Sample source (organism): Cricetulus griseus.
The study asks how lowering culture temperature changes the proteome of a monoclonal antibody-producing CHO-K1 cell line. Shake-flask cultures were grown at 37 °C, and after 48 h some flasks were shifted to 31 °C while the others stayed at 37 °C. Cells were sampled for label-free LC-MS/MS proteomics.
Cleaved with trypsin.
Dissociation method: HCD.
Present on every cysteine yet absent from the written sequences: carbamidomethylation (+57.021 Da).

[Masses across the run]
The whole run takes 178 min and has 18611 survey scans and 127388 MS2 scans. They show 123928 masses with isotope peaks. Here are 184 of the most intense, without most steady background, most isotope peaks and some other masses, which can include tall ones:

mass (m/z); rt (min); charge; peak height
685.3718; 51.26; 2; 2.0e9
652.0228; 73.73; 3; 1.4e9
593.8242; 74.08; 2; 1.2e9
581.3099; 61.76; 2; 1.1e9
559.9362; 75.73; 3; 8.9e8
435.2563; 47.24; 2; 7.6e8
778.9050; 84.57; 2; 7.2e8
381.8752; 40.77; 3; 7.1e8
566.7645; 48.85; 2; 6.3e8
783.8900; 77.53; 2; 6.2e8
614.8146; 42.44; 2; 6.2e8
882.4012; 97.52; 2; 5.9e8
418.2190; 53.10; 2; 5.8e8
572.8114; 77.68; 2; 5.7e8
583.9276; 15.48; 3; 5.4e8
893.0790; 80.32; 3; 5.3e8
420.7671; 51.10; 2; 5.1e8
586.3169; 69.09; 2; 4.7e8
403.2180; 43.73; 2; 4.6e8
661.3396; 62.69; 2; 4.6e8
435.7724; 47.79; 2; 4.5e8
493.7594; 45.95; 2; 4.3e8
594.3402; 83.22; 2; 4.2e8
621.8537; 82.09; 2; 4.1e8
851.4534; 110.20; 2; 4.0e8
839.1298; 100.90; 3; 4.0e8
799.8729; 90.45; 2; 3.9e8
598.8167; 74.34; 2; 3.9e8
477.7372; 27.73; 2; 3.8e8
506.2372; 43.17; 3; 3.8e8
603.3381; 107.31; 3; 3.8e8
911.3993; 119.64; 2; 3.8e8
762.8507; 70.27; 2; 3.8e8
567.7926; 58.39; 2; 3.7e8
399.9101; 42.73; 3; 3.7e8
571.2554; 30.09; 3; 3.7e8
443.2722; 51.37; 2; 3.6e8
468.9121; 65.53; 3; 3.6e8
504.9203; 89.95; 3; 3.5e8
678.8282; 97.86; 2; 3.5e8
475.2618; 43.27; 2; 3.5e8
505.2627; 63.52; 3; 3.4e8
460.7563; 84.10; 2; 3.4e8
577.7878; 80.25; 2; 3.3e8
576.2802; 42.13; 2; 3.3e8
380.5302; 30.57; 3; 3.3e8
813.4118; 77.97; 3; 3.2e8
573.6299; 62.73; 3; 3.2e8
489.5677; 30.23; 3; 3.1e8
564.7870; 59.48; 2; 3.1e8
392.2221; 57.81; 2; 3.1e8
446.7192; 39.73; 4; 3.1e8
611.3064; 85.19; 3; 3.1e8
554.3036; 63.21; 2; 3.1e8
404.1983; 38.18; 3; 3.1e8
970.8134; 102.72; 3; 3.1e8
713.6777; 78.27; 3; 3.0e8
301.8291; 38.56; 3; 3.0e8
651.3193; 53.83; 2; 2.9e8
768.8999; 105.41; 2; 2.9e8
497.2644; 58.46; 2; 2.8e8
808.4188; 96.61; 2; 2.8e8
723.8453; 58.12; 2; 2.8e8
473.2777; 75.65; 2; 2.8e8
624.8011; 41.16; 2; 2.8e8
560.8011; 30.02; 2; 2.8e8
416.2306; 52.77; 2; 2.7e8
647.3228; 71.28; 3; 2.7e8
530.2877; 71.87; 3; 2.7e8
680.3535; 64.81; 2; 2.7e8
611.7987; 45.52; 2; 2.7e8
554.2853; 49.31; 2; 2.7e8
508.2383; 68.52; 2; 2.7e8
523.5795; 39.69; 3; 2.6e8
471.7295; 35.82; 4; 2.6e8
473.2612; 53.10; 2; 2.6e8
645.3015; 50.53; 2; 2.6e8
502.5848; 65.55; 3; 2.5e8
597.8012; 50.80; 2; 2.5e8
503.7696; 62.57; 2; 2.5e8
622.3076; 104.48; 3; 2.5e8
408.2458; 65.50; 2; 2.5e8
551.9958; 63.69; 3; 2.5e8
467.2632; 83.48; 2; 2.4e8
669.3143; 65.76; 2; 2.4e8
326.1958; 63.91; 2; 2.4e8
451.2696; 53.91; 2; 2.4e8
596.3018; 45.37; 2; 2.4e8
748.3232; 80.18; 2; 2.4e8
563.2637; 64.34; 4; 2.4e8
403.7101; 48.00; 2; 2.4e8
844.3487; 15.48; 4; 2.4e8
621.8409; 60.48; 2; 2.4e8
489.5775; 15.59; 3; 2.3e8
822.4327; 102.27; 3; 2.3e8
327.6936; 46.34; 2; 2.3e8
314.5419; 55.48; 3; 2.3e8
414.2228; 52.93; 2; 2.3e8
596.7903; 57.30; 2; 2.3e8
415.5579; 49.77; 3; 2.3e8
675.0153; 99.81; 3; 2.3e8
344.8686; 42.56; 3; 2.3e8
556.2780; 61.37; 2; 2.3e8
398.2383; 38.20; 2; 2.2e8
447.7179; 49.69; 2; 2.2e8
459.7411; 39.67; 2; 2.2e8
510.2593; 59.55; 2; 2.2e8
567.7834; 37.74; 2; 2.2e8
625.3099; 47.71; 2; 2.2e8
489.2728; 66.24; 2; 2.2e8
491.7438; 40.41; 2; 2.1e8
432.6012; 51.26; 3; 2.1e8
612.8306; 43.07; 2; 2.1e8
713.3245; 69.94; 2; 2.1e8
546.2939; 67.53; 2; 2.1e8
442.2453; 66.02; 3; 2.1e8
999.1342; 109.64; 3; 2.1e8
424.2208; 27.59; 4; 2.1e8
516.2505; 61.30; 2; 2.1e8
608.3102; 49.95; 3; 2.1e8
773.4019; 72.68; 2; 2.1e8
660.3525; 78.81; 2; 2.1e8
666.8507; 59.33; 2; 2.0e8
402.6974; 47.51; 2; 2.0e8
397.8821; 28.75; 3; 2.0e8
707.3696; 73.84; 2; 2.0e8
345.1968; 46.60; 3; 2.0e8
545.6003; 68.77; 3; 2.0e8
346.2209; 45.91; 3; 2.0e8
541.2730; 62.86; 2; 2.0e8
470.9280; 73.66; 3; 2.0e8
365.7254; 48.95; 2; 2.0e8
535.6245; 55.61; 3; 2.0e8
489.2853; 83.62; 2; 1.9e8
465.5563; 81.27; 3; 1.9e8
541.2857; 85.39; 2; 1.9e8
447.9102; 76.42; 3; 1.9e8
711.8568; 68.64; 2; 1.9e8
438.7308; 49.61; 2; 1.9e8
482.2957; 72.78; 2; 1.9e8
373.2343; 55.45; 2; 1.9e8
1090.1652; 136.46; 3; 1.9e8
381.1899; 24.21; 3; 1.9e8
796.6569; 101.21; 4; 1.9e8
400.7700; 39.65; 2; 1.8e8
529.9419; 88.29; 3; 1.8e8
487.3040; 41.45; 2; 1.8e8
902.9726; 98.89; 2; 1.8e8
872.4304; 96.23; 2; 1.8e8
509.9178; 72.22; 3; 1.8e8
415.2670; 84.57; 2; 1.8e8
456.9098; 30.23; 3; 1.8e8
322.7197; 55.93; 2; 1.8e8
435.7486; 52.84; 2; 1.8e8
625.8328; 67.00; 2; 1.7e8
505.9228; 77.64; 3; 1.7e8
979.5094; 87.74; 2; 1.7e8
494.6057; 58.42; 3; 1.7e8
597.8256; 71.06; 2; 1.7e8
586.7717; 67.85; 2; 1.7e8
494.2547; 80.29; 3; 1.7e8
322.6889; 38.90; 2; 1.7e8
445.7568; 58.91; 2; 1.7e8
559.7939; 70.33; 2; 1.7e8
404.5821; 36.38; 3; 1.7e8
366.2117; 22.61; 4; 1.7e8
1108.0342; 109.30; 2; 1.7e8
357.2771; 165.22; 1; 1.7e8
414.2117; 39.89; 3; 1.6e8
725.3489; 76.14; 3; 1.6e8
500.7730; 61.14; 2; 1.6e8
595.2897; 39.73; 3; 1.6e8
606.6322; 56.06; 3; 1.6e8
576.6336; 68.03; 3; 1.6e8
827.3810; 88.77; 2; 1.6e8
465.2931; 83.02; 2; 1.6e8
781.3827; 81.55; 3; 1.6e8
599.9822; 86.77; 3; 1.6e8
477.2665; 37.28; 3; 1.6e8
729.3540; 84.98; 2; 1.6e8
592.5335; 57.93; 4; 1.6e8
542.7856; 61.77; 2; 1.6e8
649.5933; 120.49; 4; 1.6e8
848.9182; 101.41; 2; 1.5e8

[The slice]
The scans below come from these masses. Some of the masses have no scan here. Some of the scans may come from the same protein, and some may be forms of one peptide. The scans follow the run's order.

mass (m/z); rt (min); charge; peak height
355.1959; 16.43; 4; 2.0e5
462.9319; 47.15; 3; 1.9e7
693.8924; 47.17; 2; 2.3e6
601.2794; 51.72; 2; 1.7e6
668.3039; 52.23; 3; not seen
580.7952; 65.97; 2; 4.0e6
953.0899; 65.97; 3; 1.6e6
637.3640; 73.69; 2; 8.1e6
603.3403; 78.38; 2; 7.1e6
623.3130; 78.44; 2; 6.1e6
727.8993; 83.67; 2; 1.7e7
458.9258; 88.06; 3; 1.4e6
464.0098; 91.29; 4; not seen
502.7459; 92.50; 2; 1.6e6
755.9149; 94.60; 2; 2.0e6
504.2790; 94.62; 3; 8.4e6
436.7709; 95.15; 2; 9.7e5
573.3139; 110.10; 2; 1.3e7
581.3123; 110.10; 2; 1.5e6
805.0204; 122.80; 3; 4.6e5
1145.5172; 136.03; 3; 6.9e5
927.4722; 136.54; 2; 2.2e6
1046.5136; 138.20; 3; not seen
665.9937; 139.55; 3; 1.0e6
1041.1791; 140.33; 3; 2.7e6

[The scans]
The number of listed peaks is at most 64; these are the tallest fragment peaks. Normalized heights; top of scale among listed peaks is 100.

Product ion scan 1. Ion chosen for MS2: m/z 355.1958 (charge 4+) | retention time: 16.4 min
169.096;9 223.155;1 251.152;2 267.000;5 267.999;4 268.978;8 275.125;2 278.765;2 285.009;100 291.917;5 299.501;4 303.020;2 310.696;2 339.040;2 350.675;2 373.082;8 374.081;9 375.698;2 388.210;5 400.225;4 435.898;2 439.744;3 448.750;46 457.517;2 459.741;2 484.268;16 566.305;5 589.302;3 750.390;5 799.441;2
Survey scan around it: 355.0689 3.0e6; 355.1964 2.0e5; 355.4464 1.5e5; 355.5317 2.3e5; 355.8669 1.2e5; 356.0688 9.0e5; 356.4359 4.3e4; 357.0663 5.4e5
Annotated peaks: y5 (589.30), b2 (251.15), b3 (388.21), y3-NH3 (400.23), a2 (223.16)
Best candidate: IHHLLNTGDNRK (confidence 0.90)
From: Small ribosomal subunit protein mS39 (Ptcd3, A0A8C2LV87)

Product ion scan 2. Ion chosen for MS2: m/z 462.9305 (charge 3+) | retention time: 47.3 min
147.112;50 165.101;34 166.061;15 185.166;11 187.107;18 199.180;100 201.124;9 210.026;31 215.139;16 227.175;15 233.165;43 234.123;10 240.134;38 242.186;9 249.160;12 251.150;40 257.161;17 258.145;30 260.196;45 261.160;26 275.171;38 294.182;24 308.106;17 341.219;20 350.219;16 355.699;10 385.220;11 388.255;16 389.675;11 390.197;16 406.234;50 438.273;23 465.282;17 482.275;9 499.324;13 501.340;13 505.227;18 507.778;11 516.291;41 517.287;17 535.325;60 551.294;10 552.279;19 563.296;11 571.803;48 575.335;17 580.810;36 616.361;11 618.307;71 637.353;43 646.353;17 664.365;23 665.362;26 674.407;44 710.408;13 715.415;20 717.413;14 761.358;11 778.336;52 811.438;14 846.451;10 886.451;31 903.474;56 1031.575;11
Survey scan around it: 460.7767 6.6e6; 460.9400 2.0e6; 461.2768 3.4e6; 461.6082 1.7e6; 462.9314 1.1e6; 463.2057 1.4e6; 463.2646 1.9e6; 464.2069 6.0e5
Annotated peaks: y1 (147.11), y2 (275.17), y3 (388.26), y4 (501.34), y5 (616.36), y6 (717.41), y7 (846.45), y8 (903.47), y9 (1031.58), y9 2+ (516.29), y10 2+ (580.81), y11 2+ (637.35), b2 (227.18), b8 (886.45), y2-H2O (257.16), y2-NH3 (258.15), y9-NH3 2+ (507.78), y10-H2O 2+ (571.80), a2 (199.18)
Best candidate: LIEKGETDLIQK (confidence 0.99)
From: Leucine-rich PPR motif-containing protein, mitochondrial (Lrpprc, G3GV47)
Another precursor seems to contribute: IFEPPPPK [z=2] - b2 (261.16), y3 (341.22), y4 (438.27), y5 (535.33), y6 (664.37), y7 (811.44)

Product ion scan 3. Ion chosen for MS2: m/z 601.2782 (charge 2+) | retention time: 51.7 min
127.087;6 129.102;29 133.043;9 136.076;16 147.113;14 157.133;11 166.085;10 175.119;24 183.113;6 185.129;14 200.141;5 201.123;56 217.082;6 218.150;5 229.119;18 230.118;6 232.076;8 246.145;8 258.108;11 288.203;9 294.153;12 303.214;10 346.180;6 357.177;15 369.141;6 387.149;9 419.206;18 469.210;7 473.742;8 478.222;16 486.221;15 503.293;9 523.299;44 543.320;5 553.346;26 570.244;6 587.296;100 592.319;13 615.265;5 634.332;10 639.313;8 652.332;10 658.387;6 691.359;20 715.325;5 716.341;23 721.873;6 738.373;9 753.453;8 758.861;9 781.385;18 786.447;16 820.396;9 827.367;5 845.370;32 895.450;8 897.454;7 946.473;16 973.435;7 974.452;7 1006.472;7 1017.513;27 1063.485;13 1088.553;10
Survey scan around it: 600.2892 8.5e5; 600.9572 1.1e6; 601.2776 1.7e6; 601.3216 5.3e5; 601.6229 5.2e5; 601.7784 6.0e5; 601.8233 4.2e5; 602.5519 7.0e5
Annotated peaks: y1 (175.12), y3 (419.21), y5 (587.30), y5 2+ (294.15), y6 (716.34), y7 (845.37), y8 (973.44), b2 (229.12), b3 (357.18), b4 (486.22), b5 (615.27), y5-CH4SO (523.30), y7-CH4SO (781.39), y7-H2O (827.37), y8-H2O 2+ (478.22), a2 (201.12), int(QEE-H2O) (369.14), int(QEE) (387.15)
Best candidate: DLQEEPAPM[Oxidation]R (confidence 0.99)
From: Leucine-rich PPR motif-containing protein, mitochondrial (Lrpprc, G3GV47)

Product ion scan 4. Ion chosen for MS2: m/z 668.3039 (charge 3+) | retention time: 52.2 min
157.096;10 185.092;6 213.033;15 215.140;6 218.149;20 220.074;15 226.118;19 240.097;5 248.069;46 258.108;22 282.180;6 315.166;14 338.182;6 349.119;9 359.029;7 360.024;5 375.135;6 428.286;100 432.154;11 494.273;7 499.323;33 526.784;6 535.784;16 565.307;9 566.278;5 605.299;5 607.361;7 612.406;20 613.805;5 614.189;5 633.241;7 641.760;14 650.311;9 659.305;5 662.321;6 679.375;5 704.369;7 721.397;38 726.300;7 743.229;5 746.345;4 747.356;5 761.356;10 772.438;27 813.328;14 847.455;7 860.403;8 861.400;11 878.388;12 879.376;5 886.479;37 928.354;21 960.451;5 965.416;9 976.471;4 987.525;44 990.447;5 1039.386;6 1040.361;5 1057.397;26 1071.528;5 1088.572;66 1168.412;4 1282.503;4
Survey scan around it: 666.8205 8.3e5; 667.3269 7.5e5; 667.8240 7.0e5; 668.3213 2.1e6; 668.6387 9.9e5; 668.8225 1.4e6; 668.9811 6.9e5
Annotated peaks: y3 (315.17), y6 (726.30), y7 (813.33), y8 (928.35), y9 (1057.40), y11 (1282.50), y11 2+ (641.76), b2 (157.10), b5 (494.27), b6 (607.36), b7 (721.40), y9-H2O (1039.39), y9-NH3 (1040.36), y11-NH3 2+ (633.24), b3-H2O (226.12), b7-NH3 (704.37), int(SIH) (338.18)
Best candidate: GVSIHLNPQEDSCNHPQA (confidence 0.99)
From: Complement component receptor 1-like protein (Cr1l, A0A9J7G080)

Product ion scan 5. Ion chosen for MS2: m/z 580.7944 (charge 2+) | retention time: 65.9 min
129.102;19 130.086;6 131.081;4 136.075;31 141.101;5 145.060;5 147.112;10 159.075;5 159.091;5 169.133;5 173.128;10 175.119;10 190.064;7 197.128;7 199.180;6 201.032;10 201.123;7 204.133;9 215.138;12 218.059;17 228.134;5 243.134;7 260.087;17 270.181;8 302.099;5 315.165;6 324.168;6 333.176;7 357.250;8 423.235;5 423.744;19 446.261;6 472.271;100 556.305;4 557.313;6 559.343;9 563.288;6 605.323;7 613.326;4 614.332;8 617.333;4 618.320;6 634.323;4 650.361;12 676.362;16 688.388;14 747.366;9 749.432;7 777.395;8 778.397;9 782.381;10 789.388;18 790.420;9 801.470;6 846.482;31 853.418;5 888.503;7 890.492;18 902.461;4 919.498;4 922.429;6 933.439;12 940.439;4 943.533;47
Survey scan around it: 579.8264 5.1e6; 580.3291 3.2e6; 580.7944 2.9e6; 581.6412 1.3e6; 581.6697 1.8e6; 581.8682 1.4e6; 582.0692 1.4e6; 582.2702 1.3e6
Annotated peaks: y1 (175.12), y5 (650.36), y6 (749.43), y7 (846.48), y7 2+ (423.74), y8 (943.53), y8 2+ (472.27), b2 (218.06), a2 (190.06)
Best candidate: GCPPVFNTLR (confidence 0.99)
From: N-alpha-acetyltransferase 15, NatA auxiliary subunit isoform X2 (Naa15, A0A8C2MAB8)
Another precursor seems to contribute: VSHVSTGGGASLELLEGK [z=3] - y1 (147.11), y2 (204.13), b3 (324.17), y3 (333.18), b4 (423.24), y4 (446.26), y5 (559.34), y6 (688.39), b9 (782.38), y7 (801.47), b10 (853.42), y8 (888.50)

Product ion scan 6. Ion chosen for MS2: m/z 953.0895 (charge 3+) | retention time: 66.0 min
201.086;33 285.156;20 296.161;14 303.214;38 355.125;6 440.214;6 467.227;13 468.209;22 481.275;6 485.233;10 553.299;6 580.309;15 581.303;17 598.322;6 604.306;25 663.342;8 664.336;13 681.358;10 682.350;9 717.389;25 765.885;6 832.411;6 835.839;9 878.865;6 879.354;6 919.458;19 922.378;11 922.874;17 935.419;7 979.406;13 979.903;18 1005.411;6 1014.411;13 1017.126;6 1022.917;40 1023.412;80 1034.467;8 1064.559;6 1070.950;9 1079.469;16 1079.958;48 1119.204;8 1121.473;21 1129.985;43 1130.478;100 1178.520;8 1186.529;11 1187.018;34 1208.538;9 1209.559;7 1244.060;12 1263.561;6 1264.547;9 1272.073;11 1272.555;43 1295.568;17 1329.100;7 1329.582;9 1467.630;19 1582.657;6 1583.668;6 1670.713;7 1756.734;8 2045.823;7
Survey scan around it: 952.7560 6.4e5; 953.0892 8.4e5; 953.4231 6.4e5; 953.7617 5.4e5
Annotated peaks: y2 (303.21), y5 (604.31), y6 (717.39), y7 (832.41), y8 (919.46), y9 (1034.47), y11 (1208.54), y12 (1295.57), y14 (1467.63), y15 (1582.66), y17 (1756.73), y17 2+ (878.87), y18 2+ (922.38), y19 2+ (979.90), y20 (2045.82), y20 2+ (1023.41), y21 2+ (1079.96), y22 2+ (1130.48), y23 2+ (1187.02), y24 2+ (1244.06), y25 2+ (1272.56), y26 2+ (1329.10), b2 (201.09), b5 (485.23), b6 (598.32), y20-H2O 2+ (1014.41), y21-H2O 2+ (1070.95), y22-H2O 2+ (1121.47), y23-NH3 2+ (1178.52), y25-H2O 2+ (1263.56), b3-H2O (296.16), b5-H2O (467.23), b5-NH3 (468.21), b6-H2O (580.31), b6-NH3 (581.30), b7-H2O (681.36), b7-NH3 (682.35), int(LGN) (285.16), y18 2+ M+1 (922.87), y15 M+1 (1583.67)
Best candidate: EALGNLTISN[Deamidated]SSSDGDSSSDSDIGEDKR (confidence 0.70); or EALGNLTISNSSSDGDSSSDSDIGEDKR at M+1 (confidence 0.10)
Either deamidation, or the instrument picked a heavier isotope.
From: Small ribosomal subunit protein mS39 (Ptcd3, A0A8C2LV87), if the peptide is right

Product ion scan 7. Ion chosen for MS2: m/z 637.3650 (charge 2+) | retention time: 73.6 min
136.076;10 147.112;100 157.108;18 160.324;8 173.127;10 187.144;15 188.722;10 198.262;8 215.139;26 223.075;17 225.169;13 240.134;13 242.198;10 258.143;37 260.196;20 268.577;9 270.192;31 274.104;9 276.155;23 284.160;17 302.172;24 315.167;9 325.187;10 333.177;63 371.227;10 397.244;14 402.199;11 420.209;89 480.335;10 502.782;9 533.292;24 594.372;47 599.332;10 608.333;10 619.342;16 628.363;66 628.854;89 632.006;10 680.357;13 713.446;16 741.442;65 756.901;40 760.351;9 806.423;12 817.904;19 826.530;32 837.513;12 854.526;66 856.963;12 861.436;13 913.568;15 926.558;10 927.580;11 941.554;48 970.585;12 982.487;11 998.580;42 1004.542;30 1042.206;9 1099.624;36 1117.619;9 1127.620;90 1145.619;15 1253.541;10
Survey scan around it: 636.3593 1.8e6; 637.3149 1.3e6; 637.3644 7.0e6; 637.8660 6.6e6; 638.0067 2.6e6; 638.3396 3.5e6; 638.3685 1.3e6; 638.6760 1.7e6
Annotated peaks: y1 (147.11), y2 (276.16), y3 (333.18), y4 (420.21), y5 (533.29), y6 (680.36), y9 (1004.54), y10 (1117.62), b2 (270.19), b4 (480.34), b5 (594.37), b6 (741.44), b6 2+ (371.23), b7 (854.53), b8 (941.55), b9 (998.58), b10 (1127.62), y2-H2O (258.14), y3-H2O (315.17), y4-H2O (402.20), y10-H2O (1099.62), a2 (242.20), a6 (713.45), a7 (826.53), a8 (913.57), a9 (970.59), precursor-H2O 2+ (628.36), precursor-NH3 2+ (628.85), int(SGE) (274.10), int(PLN) (325.19)
Best candidate: RLPLNFLSGEK (confidence 0.99)
From: N-alpha-acetyltransferase 15, NatA auxiliary subunit isoform X2 (Naa15, A0A8C2MAB8)

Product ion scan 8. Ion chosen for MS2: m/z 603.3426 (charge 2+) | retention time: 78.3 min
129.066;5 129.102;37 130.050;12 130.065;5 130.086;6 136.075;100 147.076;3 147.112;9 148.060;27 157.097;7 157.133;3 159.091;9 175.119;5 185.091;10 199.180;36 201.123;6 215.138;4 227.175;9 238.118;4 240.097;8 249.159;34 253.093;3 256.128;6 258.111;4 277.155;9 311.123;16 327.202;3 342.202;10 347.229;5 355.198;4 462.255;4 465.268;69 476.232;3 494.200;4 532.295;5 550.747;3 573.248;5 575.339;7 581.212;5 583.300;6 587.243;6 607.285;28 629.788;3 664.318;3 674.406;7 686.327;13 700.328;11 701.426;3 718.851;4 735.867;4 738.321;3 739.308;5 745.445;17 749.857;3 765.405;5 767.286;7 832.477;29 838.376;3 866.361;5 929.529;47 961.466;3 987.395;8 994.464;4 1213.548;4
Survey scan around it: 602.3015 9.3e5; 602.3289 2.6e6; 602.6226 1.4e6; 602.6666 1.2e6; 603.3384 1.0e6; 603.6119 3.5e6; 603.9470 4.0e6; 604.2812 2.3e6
Annotated peaks: y1 (147.11), y3 (347.23), y4 (462.26), y5 (575.34), y6 (674.41), y7 (745.45), y8 (832.48), y9 (929.53), y9 2+ (465.27), b2 (277.16), y1-H2O (129.10), y1-NH3 (130.09), a2 (249.16), int(PS-CO) (157.10), int(PS) (185.09), int(TV) (201.12), int(PSA-H2O) (238.12), int(PSA) (256.13), int(PSAV) (355.20), immonium Y (136.08)
Best candidate: LYPSAVLDTVK (confidence 0.99)
From: Leucine-rich PPR motif-containing protein, mitochondrial (Lrpprc, G3GV47)

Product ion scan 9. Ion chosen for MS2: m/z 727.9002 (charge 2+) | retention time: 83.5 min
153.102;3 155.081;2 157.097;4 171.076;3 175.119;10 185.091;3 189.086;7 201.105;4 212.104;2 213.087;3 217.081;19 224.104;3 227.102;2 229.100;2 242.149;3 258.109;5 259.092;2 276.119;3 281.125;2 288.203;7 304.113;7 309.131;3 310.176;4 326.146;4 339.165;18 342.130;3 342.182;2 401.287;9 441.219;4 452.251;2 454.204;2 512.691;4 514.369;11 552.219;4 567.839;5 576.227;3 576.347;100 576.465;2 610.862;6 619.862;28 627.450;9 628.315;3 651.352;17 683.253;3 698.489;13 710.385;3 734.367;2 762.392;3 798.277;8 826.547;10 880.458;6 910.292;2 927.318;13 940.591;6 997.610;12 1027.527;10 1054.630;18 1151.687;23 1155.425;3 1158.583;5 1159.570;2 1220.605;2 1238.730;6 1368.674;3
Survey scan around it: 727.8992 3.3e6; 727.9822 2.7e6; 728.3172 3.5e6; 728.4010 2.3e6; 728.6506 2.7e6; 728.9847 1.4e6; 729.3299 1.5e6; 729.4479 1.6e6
Annotated peaks: y1 (175.12), y2 (288.20), y3 (401.29), y4 (514.37), y5 (627.45), y6 (698.49), y7 (826.55), y8 (940.59), y9 (997.61), y10 (1054.63), y11 (1151.69), y11 2+ (576.35), y12 (1238.73), y12 2+ (619.86), b2 (217.08), b3 (304.11), y11-NH3 2+ (567.84), y12-H2O 2+ (610.86), a2 (189.09), a3 (276.12), int(PG) (155.08), int(SP-CO) (157.10), int(SP) (185.09), int(PGG) (212.10), int(PGGN) (326.15), int(PGGNQ) (454.20)
Best candidate: SESPGGNQALLLLR (confidence 0.99)
From: Leucine-rich PPR motif-containing protein, mitochondrial (Lrpprc, G3GV47)

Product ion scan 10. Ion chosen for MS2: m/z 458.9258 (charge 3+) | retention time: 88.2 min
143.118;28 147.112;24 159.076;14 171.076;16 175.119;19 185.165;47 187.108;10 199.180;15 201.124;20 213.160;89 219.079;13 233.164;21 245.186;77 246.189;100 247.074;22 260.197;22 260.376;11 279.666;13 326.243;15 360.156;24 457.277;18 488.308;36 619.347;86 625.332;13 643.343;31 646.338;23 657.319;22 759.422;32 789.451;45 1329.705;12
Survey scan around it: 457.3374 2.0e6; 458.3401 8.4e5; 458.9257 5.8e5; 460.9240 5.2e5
Annotated peaks: y1 (147.11), y2 (260.20), y4 (488.31), y5 (619.35), y7 (789.45), b4 (457.28), b6 (643.34), b6-H2O (625.33), int(IMD) (360.16)
Best candidate: TKNLEGIMDILK (confidence 0.99)
From: Leucine-rich PPR motif-containing protein, mitochondrial (Lrpprc, G3GV47)

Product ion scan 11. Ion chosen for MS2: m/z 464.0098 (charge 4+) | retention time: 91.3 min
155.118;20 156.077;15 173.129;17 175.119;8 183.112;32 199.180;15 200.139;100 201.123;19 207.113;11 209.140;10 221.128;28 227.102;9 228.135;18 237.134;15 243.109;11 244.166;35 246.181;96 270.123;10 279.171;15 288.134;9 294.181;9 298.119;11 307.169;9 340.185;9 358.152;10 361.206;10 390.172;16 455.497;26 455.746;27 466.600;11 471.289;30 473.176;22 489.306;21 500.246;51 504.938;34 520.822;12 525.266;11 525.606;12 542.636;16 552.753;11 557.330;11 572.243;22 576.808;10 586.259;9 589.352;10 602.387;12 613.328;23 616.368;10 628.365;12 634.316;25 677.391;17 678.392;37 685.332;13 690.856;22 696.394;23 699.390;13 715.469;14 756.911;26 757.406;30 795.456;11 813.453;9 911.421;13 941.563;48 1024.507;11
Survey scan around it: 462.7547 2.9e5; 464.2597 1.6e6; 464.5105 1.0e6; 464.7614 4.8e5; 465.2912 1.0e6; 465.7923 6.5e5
Annotated peaks: y2 (246.18), y3 (361.21), y4 (489.31), y5 (602.39), y6 (715.47), y8 (941.56), y8 2+ (471.29), y9 2+ (520.82), y10 2+ (589.35), y12 2+ (699.39), y12 3+ (466.60), y13 2+ (756.91), y13 3+ (504.94), y14 2+ (813.45), y14 3+ (542.64), b2 (228.14), a2 (200.14), int(PEL) (340.19), int(GYH) (358.15), int(DGYH) (473.18), int(PELIKD) (696.39), y13 2+ M+1 (757.41)
Best candidate: NLLDGYHVPELIKDVK (confidence 0.99)
From: Leucine-rich PPR motif-containing protein, mitochondrial (Lrpprc, G3GV47)

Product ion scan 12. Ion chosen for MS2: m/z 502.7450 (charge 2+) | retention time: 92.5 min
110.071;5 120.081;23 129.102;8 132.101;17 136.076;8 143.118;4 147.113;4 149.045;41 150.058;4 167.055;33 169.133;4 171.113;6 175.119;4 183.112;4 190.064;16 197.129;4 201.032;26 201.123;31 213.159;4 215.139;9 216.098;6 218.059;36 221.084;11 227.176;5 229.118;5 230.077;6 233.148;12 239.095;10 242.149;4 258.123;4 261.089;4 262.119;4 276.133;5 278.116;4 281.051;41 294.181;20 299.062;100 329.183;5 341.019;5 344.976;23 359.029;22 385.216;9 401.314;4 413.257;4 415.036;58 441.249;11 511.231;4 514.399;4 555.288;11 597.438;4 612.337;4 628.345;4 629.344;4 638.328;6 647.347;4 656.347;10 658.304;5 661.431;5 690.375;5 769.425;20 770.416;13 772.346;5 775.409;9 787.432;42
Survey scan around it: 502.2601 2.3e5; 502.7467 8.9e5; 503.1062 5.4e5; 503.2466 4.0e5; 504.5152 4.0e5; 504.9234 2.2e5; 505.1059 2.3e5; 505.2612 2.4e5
Compared with scan 5, the neutral mass is about 156.10 Da lighter. The peaks in common include scan 5's b2. Moved by the same mass: scan 5's y7 to 690.38 (y6 here), y8 to 787.43 (y7 here).
Annotated peaks: y1 (132.10), y2 (233.15), y6 (690.38), y7 (787.43), b2 (218.06), b5 (511.23), b6 (658.30), b7 (772.35), y2-H2O (215.14), y3-H2O (329.18), y7-H2O (769.43), y7-NH3 (770.42), a2 (190.06), int(PPV) (294.18), int(PPVF) (441.25), int(PPVFN) (555.29), immonium F (120.08)
Best candidate: GCPPVFNTL (confidence 0.99)
From: N-alpha-acetyltransferase 15, NatA auxiliary subunit isoform X2 (Naa15, A0A8C2MAB8)

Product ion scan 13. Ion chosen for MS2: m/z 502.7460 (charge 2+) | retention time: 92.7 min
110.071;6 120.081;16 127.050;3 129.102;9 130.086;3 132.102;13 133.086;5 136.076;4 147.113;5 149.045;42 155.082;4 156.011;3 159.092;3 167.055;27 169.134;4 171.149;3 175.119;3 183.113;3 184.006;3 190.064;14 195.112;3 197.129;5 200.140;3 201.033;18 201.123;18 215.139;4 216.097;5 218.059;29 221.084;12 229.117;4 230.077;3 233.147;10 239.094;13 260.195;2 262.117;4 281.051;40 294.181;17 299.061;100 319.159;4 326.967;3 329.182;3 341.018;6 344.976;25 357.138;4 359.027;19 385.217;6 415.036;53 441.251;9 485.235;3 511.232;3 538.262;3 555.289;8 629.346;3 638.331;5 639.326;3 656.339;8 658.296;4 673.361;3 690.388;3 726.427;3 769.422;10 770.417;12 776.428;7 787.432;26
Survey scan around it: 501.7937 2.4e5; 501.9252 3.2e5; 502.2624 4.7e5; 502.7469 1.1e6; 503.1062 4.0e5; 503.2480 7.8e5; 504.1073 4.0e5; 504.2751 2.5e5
Same precursor as scan 12 and at about the same time. The peaks in common include scan 12's b2, b5, b6, y1, y2 and y7.
Annotated peaks: y1 (132.10), y2 (233.15), y7 (787.43), b2 (218.06), b5 (511.23), b6 (658.30), y2-H2O (215.14), y3-H2O (329.18), y7-H2O (769.42), a2 (190.06), int(PPV) (294.18), int(PPVF) (441.25), int(PPVFN) (555.29), int(PPVFNT) (656.34), immonium F (120.08)
Best candidate: GCPPVFNTL (confidence 0.99)
From: N-alpha-acetyltransferase 15, NatA auxiliary subunit isoform X2 (Naa15, A0A8C2MAB8)

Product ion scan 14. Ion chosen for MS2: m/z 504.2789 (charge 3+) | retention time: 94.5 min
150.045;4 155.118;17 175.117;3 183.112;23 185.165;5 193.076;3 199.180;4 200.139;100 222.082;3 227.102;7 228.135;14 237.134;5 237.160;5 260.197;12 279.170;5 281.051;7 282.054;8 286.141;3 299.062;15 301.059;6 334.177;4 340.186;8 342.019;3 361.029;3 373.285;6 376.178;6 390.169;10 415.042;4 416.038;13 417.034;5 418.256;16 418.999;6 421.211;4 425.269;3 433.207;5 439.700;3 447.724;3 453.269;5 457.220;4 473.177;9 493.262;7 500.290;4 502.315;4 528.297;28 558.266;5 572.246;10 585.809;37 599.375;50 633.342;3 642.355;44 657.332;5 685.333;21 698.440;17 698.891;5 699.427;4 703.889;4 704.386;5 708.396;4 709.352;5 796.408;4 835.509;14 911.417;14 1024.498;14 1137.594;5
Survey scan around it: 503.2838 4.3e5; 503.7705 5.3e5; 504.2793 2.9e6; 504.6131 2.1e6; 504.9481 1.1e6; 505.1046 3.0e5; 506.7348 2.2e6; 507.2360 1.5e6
Compared with scan 11, the neutral mass is about 342.20 Da lighter. Shared peaks include that scan's b2. Shifted by that mass, divided by the ion's charge: scan 11's y5 to 260.20 (y2 here), y8 to 599.38 (y5 here), y10 2+ to 418.26 (y7 2+ here), y12 2+ to 528.30 (y9 2+ here), y13 2+ to 585.81 (y10 2+ here).
Annotated peaks: y2 (260.20), y3 (373.29), y4 (502.32), y5 (599.38), y6 (698.44), y7 (835.51), y7 2+ (418.26), y9 2+ (528.30), y10 2+ (585.81), y11 2+ (642.36), y12 2+ (698.89), b2 (228.14), y11-H2O 2+ (633.34), b8-H2O 2+ (447.72), a2 (200.14), int(PE) (227.10), int(HV) (237.13), int(LDG) (286.14), int(PEL) (340.19), int(PELI) (453.27), int(GYHV) (457.22), int(DGYH) (473.18)
Best candidate: NLLDGYHVPELIK (confidence 0.99)
From: Leucine-rich PPR motif-containing protein, mitochondrial (Lrpprc, G3GV47)

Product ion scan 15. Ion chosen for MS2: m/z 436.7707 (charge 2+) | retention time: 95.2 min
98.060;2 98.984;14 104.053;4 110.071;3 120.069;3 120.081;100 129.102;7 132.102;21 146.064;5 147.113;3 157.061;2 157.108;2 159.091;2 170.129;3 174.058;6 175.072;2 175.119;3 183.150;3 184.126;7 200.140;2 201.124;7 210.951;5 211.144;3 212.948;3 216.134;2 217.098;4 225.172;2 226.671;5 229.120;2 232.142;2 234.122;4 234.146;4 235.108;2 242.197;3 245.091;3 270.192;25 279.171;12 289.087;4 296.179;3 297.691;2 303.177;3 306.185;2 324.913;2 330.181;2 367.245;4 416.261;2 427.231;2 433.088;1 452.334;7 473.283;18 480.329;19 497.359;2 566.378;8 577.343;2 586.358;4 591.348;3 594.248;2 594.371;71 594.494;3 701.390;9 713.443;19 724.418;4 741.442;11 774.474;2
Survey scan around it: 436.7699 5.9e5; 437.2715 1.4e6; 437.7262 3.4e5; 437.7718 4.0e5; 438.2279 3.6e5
Against scan 7, the neutral mass is about 401.19 Da lighter. Shared peaks include scan 7's b2, b4, b5 and b6. Shifted by that mass: that scan's y5 to 132.10 (y1 here), y6 to 279.17 (y2 here).
Annotated peaks: y1 (132.10), y2 (279.17), b2 (270.19), b3 (367.25), b4 (480.33), b5 (594.37), b5 2+ (297.69), b6 (741.44), b5-NH3 (577.34), b6-NH3 (724.42), a2 (242.20), a4 (452.33), a5 (566.38), a6 (713.44), int(LP-CO) (183.15), int(LP) (211.14), immonium F (120.08)
Best candidate: RLPLNFL (confidence 0.95)
From: N-alpha-acetyltransferase 15, NatA auxiliary subunit isoform X2 (Naa15, A0A8C2MAB8)

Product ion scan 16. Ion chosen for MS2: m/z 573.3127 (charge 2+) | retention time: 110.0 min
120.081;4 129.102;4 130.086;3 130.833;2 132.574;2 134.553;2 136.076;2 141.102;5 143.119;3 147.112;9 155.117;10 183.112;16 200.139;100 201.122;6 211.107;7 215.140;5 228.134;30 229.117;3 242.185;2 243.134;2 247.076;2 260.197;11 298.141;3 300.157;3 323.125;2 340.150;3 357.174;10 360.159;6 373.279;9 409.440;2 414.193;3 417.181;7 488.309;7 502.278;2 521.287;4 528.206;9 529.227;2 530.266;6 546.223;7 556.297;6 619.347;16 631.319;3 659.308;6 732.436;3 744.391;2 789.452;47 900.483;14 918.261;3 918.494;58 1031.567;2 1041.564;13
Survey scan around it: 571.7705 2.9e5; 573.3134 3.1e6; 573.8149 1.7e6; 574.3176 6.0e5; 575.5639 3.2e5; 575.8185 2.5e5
Relative to scan 10, this peptide measures about 229.14 Da lighter. Recurring here: that scan's y1, y2, y4, y5 and y7. Shifted by that mass: scan 10's b4 to 228.13 (b2 here), b6 to 414.19 (b4 here).
Annotated peaks: y1 (147.11), y2 (260.20), y3 (373.28), y4 (488.31), y5 (619.35), y6 (732.44), y7 (789.45), y8 (918.49), y9 (1031.57), b2 (228.13), b3 (357.17), b4 (414.19), y1-H2O (129.10), y1-NH3 (130.09), y2-H2O (242.19), y8-H2O (900.48), b2-NH3 (211.11), b3-NH3 (340.15), a2 (200.14), int(DI-CO) (201.12), int(LE-CO) (215.14), int(DI) (229.12), int(LE) (243.13), int(MD) (247.08), int(LEG) (300.16), int(IMD) (360.16), int(GIMD) (417.18)
Best candidate: NLEGIMDILK (confidence 0.99)
From: Leucine-rich PPR motif-containing protein, mitochondrial (Lrpprc, G3GV47)

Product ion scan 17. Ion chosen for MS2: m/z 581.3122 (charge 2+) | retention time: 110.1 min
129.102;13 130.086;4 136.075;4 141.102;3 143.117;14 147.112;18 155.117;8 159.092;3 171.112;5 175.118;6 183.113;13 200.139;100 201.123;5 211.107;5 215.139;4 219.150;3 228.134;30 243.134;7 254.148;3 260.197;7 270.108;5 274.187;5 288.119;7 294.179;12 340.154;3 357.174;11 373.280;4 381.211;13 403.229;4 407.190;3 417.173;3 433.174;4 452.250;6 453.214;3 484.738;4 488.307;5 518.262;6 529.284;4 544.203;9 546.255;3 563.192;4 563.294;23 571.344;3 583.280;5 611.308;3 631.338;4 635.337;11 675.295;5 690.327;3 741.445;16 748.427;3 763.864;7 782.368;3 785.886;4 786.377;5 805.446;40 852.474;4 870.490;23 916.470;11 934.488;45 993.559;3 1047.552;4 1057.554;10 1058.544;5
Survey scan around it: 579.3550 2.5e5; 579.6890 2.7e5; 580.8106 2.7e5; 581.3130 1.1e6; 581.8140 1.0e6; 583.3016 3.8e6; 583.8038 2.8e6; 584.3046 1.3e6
Compared with scan 16, this peptide measures about 16.00 Da heavier. Shared peaks include scan 16's b2, b3, y1, y2, y3 and y4. Shifted by that mass: that scan's y5 to 635.34, y6 to 748.43, y7 to 805.45, y8 to 934.49.
Annotated peaks: y1 (147.11), y2 (260.20), y3 (373.28), y4 (488.31), y5 (635.34), y6 (748.43), y7 (805.45), y7 2+ (403.23), y8 (934.49), b2 (228.13), b3 (357.17), y1-H2O (129.10), y1-NH3 (130.09), y5-CH4SO (571.34), y7-CH4SO (741.45), y8-CH4SO (870.49), y8-H2O (916.47), b2-NH3 (211.11), b3-NH3 (340.15), a2 (200.14), int(GI-CO) (143.12), int(GI) (171.11), int(LE-CO) (215.14), int(LE) (243.13), int(GIM[Oxidation]D) (433.17)
Best candidate: NLEGIM[Oxidation]DILK (confidence 0.99)
From: Leucine-rich PPR motif-containing protein, mitochondrial (Lrpprc, G3GV47)

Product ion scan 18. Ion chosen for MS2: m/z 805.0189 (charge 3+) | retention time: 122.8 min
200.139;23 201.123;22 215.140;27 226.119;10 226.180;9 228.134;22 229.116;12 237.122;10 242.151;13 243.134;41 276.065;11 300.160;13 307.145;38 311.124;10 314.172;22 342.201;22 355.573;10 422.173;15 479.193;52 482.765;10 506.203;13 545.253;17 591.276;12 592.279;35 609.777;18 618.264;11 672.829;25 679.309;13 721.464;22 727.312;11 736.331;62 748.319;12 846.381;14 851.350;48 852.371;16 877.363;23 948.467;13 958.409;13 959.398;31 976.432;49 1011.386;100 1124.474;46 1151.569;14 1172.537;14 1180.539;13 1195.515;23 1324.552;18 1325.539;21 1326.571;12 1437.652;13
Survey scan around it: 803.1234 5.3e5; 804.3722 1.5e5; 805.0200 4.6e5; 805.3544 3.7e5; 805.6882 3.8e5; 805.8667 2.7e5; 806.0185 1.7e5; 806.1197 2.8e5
Annotated peaks: y2 (307.15), y3 (422.17), y4 (479.19), y5 (592.28), y6 (679.31), y7 (736.33), y8 (851.35), y9 (1011.39), y9 2+ (506.20), y10 (1124.47), y11 (1195.52), y12 (1324.55), y13 (1437.65), b2 (228.13), b6 (748.32), b7 (877.36), b8 (976.43), b8-H2O (958.41), b8-NH3 (959.40), a2 (200.14), int(SL) (201.12), int(LE-CO) (215.14), int(LQ) (242.15), int(LE) (243.13), int(CD) (276.07), int(LEA) (314.17), int(EVL) (342.20)
Best candidate: NLQTCMEVLEALCDGSLGDCK (confidence 0.99)
From: N-alpha-acetyltransferase 15, NatA auxiliary subunit isoform X2 (Naa15, A0A8C2MAB8)

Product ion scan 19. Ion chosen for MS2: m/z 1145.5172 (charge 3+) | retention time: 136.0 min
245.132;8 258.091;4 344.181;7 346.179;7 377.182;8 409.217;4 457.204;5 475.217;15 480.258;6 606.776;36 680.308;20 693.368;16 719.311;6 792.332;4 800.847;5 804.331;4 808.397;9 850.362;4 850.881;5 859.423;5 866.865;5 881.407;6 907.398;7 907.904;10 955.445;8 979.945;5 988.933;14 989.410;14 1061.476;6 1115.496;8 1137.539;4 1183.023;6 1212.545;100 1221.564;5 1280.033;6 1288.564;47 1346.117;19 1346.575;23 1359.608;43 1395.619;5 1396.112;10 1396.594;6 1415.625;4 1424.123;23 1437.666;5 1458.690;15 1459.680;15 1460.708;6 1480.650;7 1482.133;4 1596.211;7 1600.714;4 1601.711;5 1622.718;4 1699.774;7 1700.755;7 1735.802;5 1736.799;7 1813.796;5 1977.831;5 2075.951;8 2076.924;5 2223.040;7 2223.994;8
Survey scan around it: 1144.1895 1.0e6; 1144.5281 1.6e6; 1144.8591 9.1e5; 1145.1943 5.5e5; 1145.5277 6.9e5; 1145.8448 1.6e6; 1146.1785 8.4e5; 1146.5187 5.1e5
Annotated peaks: y3 (409.22), y4 (480.26), y6 (693.37), y7 (808.40), y8 (955.45), y9 (1115.50), y10 (1212.55), y10 2+ (606.78), y11 (1359.61), y11 2+ (680.31), y12 (1458.69), y14 (1735.80), y21 2+ (1288.56), y23 2+ (1395.62), y24 2+ (1424.12), y25 2+ (1480.65), b2 (245.13), b3 (346.18), b4 (475.22), b8 (859.42), b11 (1221.56), b15 (1699.77), b16 (1813.80), b18 (2075.95), y21-NH3 2+ (1280.03), y24-NH3 2+ (1415.63), b4-H2O (457.20), int(PC) (258.09), int(TEL) (344.18), int(YVN) (377.18), y23 2+ M+1 (1396.11), y14 M+1 (1736.80)
Best candidate: IMTELGVDPDQDTYVNYVFPCFDNVASFR with a sodium ion in place of a proton (+21.982 Da); the site is not settled (confidence 0.90)
From: Leucine-rich PPR motif-containing protein, mitochondrial (Lrpprc, G3GV47)

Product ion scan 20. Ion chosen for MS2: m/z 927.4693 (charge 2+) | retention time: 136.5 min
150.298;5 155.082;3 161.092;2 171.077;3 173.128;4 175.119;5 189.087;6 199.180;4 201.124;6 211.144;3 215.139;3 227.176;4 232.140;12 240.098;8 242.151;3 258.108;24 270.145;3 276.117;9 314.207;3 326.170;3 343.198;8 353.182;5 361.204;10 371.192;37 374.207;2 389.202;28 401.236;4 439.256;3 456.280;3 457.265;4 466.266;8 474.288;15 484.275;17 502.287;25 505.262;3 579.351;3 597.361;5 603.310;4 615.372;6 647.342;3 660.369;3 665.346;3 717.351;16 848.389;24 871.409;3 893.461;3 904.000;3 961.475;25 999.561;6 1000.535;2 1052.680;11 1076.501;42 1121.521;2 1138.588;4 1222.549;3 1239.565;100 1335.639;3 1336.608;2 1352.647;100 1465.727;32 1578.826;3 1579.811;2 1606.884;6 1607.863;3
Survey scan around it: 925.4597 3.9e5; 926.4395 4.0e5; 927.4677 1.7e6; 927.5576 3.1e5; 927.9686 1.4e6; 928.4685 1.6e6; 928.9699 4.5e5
Annotated peaks: y1 (175.12), y2 (232.14), y5 (603.31), y6 (717.35), y7 (848.39), y8 (961.48), y9 (1076.50), y10 (1239.57), y11 (1352.65), y12 (1465.73), y13 (1578.83), b2 (189.09), b3 (276.12), b4 (389.20), b5 (502.29), b6 (615.37), b8 (893.46), y10-NH3 (1222.55), b2-H2O (171.08), b3-H2O (258.11), b4-H2O (371.19), b5-H2O (484.28), b6-H2O (597.36), a2 (161.09), a5 (474.29), int(SL-CO) (173.13), int(LI-CO) (199.18), int(SL) (201.12), int(LI) (227.18), int(SLI) (314.21), int(SSLI) (401.24), int(IIYD) (505.26)
Best candidate: TSSLIIYDIMNELEGR (confidence 0.99)
From: Small ribosomal subunit protein mS39 (Ptcd3, A0A8C2LV87)

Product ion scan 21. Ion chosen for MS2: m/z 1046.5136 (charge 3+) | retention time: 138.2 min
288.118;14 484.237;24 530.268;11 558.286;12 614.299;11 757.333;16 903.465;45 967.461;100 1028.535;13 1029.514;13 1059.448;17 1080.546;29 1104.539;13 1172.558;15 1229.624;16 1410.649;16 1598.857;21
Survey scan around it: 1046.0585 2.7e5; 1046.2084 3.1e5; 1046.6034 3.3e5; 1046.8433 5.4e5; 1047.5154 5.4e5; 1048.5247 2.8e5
Annotated peaks: y6 (757.33), y8 (967.46), y8 2+ (484.24), y9 (1080.55), y12 (1410.65), b3 (288.12), b10 (1059.45), y8-CH4SO (903.47)
Best candidate: SEAMNGNLQNILSLLESNELPLSM[Oxidation]NSFR (confidence 0.90)
From: Leucine-rich PPR motif-containing protein, mitochondrial (Lrpprc, G3GV47)

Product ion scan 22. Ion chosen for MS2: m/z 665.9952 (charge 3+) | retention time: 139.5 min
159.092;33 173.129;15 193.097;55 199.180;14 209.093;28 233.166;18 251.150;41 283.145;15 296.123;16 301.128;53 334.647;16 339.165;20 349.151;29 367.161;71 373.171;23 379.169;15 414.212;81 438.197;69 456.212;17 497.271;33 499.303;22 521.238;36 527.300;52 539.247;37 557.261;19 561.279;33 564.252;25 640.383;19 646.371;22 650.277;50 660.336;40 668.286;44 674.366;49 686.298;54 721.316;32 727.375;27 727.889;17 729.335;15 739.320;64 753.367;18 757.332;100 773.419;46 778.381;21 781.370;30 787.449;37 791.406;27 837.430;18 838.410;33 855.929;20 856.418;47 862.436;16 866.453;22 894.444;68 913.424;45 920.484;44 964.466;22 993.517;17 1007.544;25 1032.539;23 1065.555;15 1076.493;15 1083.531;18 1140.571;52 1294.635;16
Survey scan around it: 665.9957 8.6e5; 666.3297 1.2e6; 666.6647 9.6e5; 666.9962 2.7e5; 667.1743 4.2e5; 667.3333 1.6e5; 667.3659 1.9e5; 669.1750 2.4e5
Annotated peaks: y4 (497.27), y5 (660.34), y6 (773.42), y7 (920.48), y8 (1083.53), y9 (1140.57), b5 (456.21), b6 (557.26), b7 (686.30), b8 (757.33), b9 (856.42), b10 (913.42), b11 (1076.49), y8-H2O (1065.56), b2-H2O (209.09), b3-H2O (296.12), b4-H2O (367.16), b5-H2O (438.20), b6-H2O (539.25), b7-H2O (668.29), b8-H2O (739.32), b9-H2O (838.41), int(HL) (251.15), int(YH) (301.13), int(AATE) (373.17), int(LYH) (414.21), int(LYHL) (527.30), int(FLYH) (561.28)
Best candidate: EPSAATEAVGYFLYHLID (confidence 0.99)
From: Leucine-rich PPR motif-containing protein, mitochondrial (Lrpprc, G3GV47)

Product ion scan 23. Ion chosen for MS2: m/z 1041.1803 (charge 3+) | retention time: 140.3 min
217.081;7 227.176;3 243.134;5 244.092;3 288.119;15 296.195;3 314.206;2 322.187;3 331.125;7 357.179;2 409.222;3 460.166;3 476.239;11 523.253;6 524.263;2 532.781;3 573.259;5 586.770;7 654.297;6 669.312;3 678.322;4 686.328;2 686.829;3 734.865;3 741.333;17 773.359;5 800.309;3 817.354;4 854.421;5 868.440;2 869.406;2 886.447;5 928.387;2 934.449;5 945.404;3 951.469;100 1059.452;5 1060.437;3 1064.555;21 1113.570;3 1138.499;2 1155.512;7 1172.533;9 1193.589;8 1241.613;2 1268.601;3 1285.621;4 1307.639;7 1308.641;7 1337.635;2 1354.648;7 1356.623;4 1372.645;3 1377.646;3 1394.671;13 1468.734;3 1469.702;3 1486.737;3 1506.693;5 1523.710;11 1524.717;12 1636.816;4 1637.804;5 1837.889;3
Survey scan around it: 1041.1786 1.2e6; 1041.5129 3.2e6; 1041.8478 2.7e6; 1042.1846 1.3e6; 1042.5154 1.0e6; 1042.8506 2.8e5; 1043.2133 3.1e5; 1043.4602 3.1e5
Against scan 21, this peptide measures about 16.00 Da lighter. Recurring here: scan 21's b3 and b10. Moved by the same mass, divided by the ion's charge: that scan's y6 to 741.33, y8 to 951.47, y8 2+ to 476.24, y9 to 1064.56, y12 to 1394.67.
Annotated peaks: y2 (322.19), y3 (409.22), y5 (654.30), y6 (741.33), y7 (854.42), y8 (951.47), y8 2+ (476.24), y9 (1064.56), y9 2+ (532.78), y10 (1193.59), y11 (1307.64), y12 (1394.67), y13 (1523.71), y14 (1636.82), b2 (217.08), b3 (288.12), b8 (817.35), b9 (945.40), b10 (1059.45), b11 (1172.53), b12 (1285.62), b13 (1372.65), y8-NH3 (934.45), y9-NH3 2+ (524.26), y12-NH3 (1377.65), y13-NH3 (1506.69), b9-NH3 (928.39), b11-NH3 (1155.51), b12-NH3 (1268.60), b13-H2O (1354.65), int(IL) (227.18), int(LE) (243.13), int(NE) (244.09), int(ILS-H2O) (296.20), int(ILS) (314.21), int(ESN) (331.13), int(NEL) (357.18), int(ESNE) (460.17), y11 M+1 (1308.64), y13 M+1 (1524.72)
Best candidate: SEAMNGNLQNILSLLESNELPLSMNSFR (confidence 0.99)
From: Leucine-rich PPR motif-containing protein, mitochondrial (Lrpprc, G3GV47)

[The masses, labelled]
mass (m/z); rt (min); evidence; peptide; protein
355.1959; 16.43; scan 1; IHHLLNTGDNRK; Ptcd3
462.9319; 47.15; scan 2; LIEKGETDLIQK; Lrpprc
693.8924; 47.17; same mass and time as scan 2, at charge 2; LIEKGETDLIQK; Lrpprc
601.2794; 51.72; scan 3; DLQEEPAPM[Oxidation]R; Lrpprc
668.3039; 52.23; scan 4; GVSIHLNPQEDSCNHPQA; Cr1l
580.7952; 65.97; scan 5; GCPPVFNTLR; Naa15
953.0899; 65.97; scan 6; EALGNLTISN[Deamidated]SSSDGDSSSDSDIGEDKR (uncertain); Ptcd3, if the peptide is right
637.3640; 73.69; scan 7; RLPLNFLSGEK; Naa15
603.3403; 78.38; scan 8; LYPSAVLDTVK; Lrpprc
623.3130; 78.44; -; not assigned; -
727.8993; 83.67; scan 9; SESPGGNQALLLLR; Lrpprc
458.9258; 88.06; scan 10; TKNLEGIMDILK; Lrpprc
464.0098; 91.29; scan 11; NLLDGYHVPELIKDVK; Lrpprc
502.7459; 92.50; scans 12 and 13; GCPPVFNTL; Naa15
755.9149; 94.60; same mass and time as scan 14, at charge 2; NLLDGYHVPELIK; Lrpprc
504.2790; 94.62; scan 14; NLLDGYHVPELIK; Lrpprc
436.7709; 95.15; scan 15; RLPLNFL; Naa15
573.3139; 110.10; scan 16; NLEGIMDILK; Lrpprc
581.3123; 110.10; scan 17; NLEGIM[Oxidation]DILK; Lrpprc
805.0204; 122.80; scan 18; NLQTCMEVLEALCDGSLGDCK; Naa15
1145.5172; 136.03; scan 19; IMTELGVDPDQDTYVNYVFPCFDNVASFR, carrying a sodium ion in place of a proton (+21.982 Da) at an undetermined site; Lrpprc
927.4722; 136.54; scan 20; TSSLIIYDIMNELEGR; Ptcd3
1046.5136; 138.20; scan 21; SEAMNGNLQNILSLLESNELPLSM[Oxidation]NSFR; Lrpprc
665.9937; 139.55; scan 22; EPSAATEAVGYFLYHLID; Lrpprc
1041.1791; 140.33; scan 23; SEAMNGNLQNILSLLESNELPLSMNSFR; Lrpprc

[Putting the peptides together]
- Scans 1 and 20: 2 peptides of Small ribosomal subunit protein mS39 (Ptcd3, A0A8C2LV87). These scans cover residues 386-401 and 433-444 of its 688 residues. Scan 6 may belong here too.
- Scans 2, 3, 8, 9, 10, 11, 14, 16, 17, 19, 21, 22 and 23: 11 peptides of Leucine-rich PPR motif-containing protein, mitochondrial (Lrpprc, G3GV47). These scans cover residues 67-76, 114-127, 451-491, 513-540, 572-589, 627-642, 739-749 and 864-875 of its 1392 residues.
- Scans 5, 7, 12, 13, 15 and 18: 5 peptides of N-alpha-acetyltransferase 15, NatA auxiliary subunit isoform X2 (Naa15, A0A8C2MAB8). These scans cover residues 295-305, 321-330 and 797-817 of its 865 residues.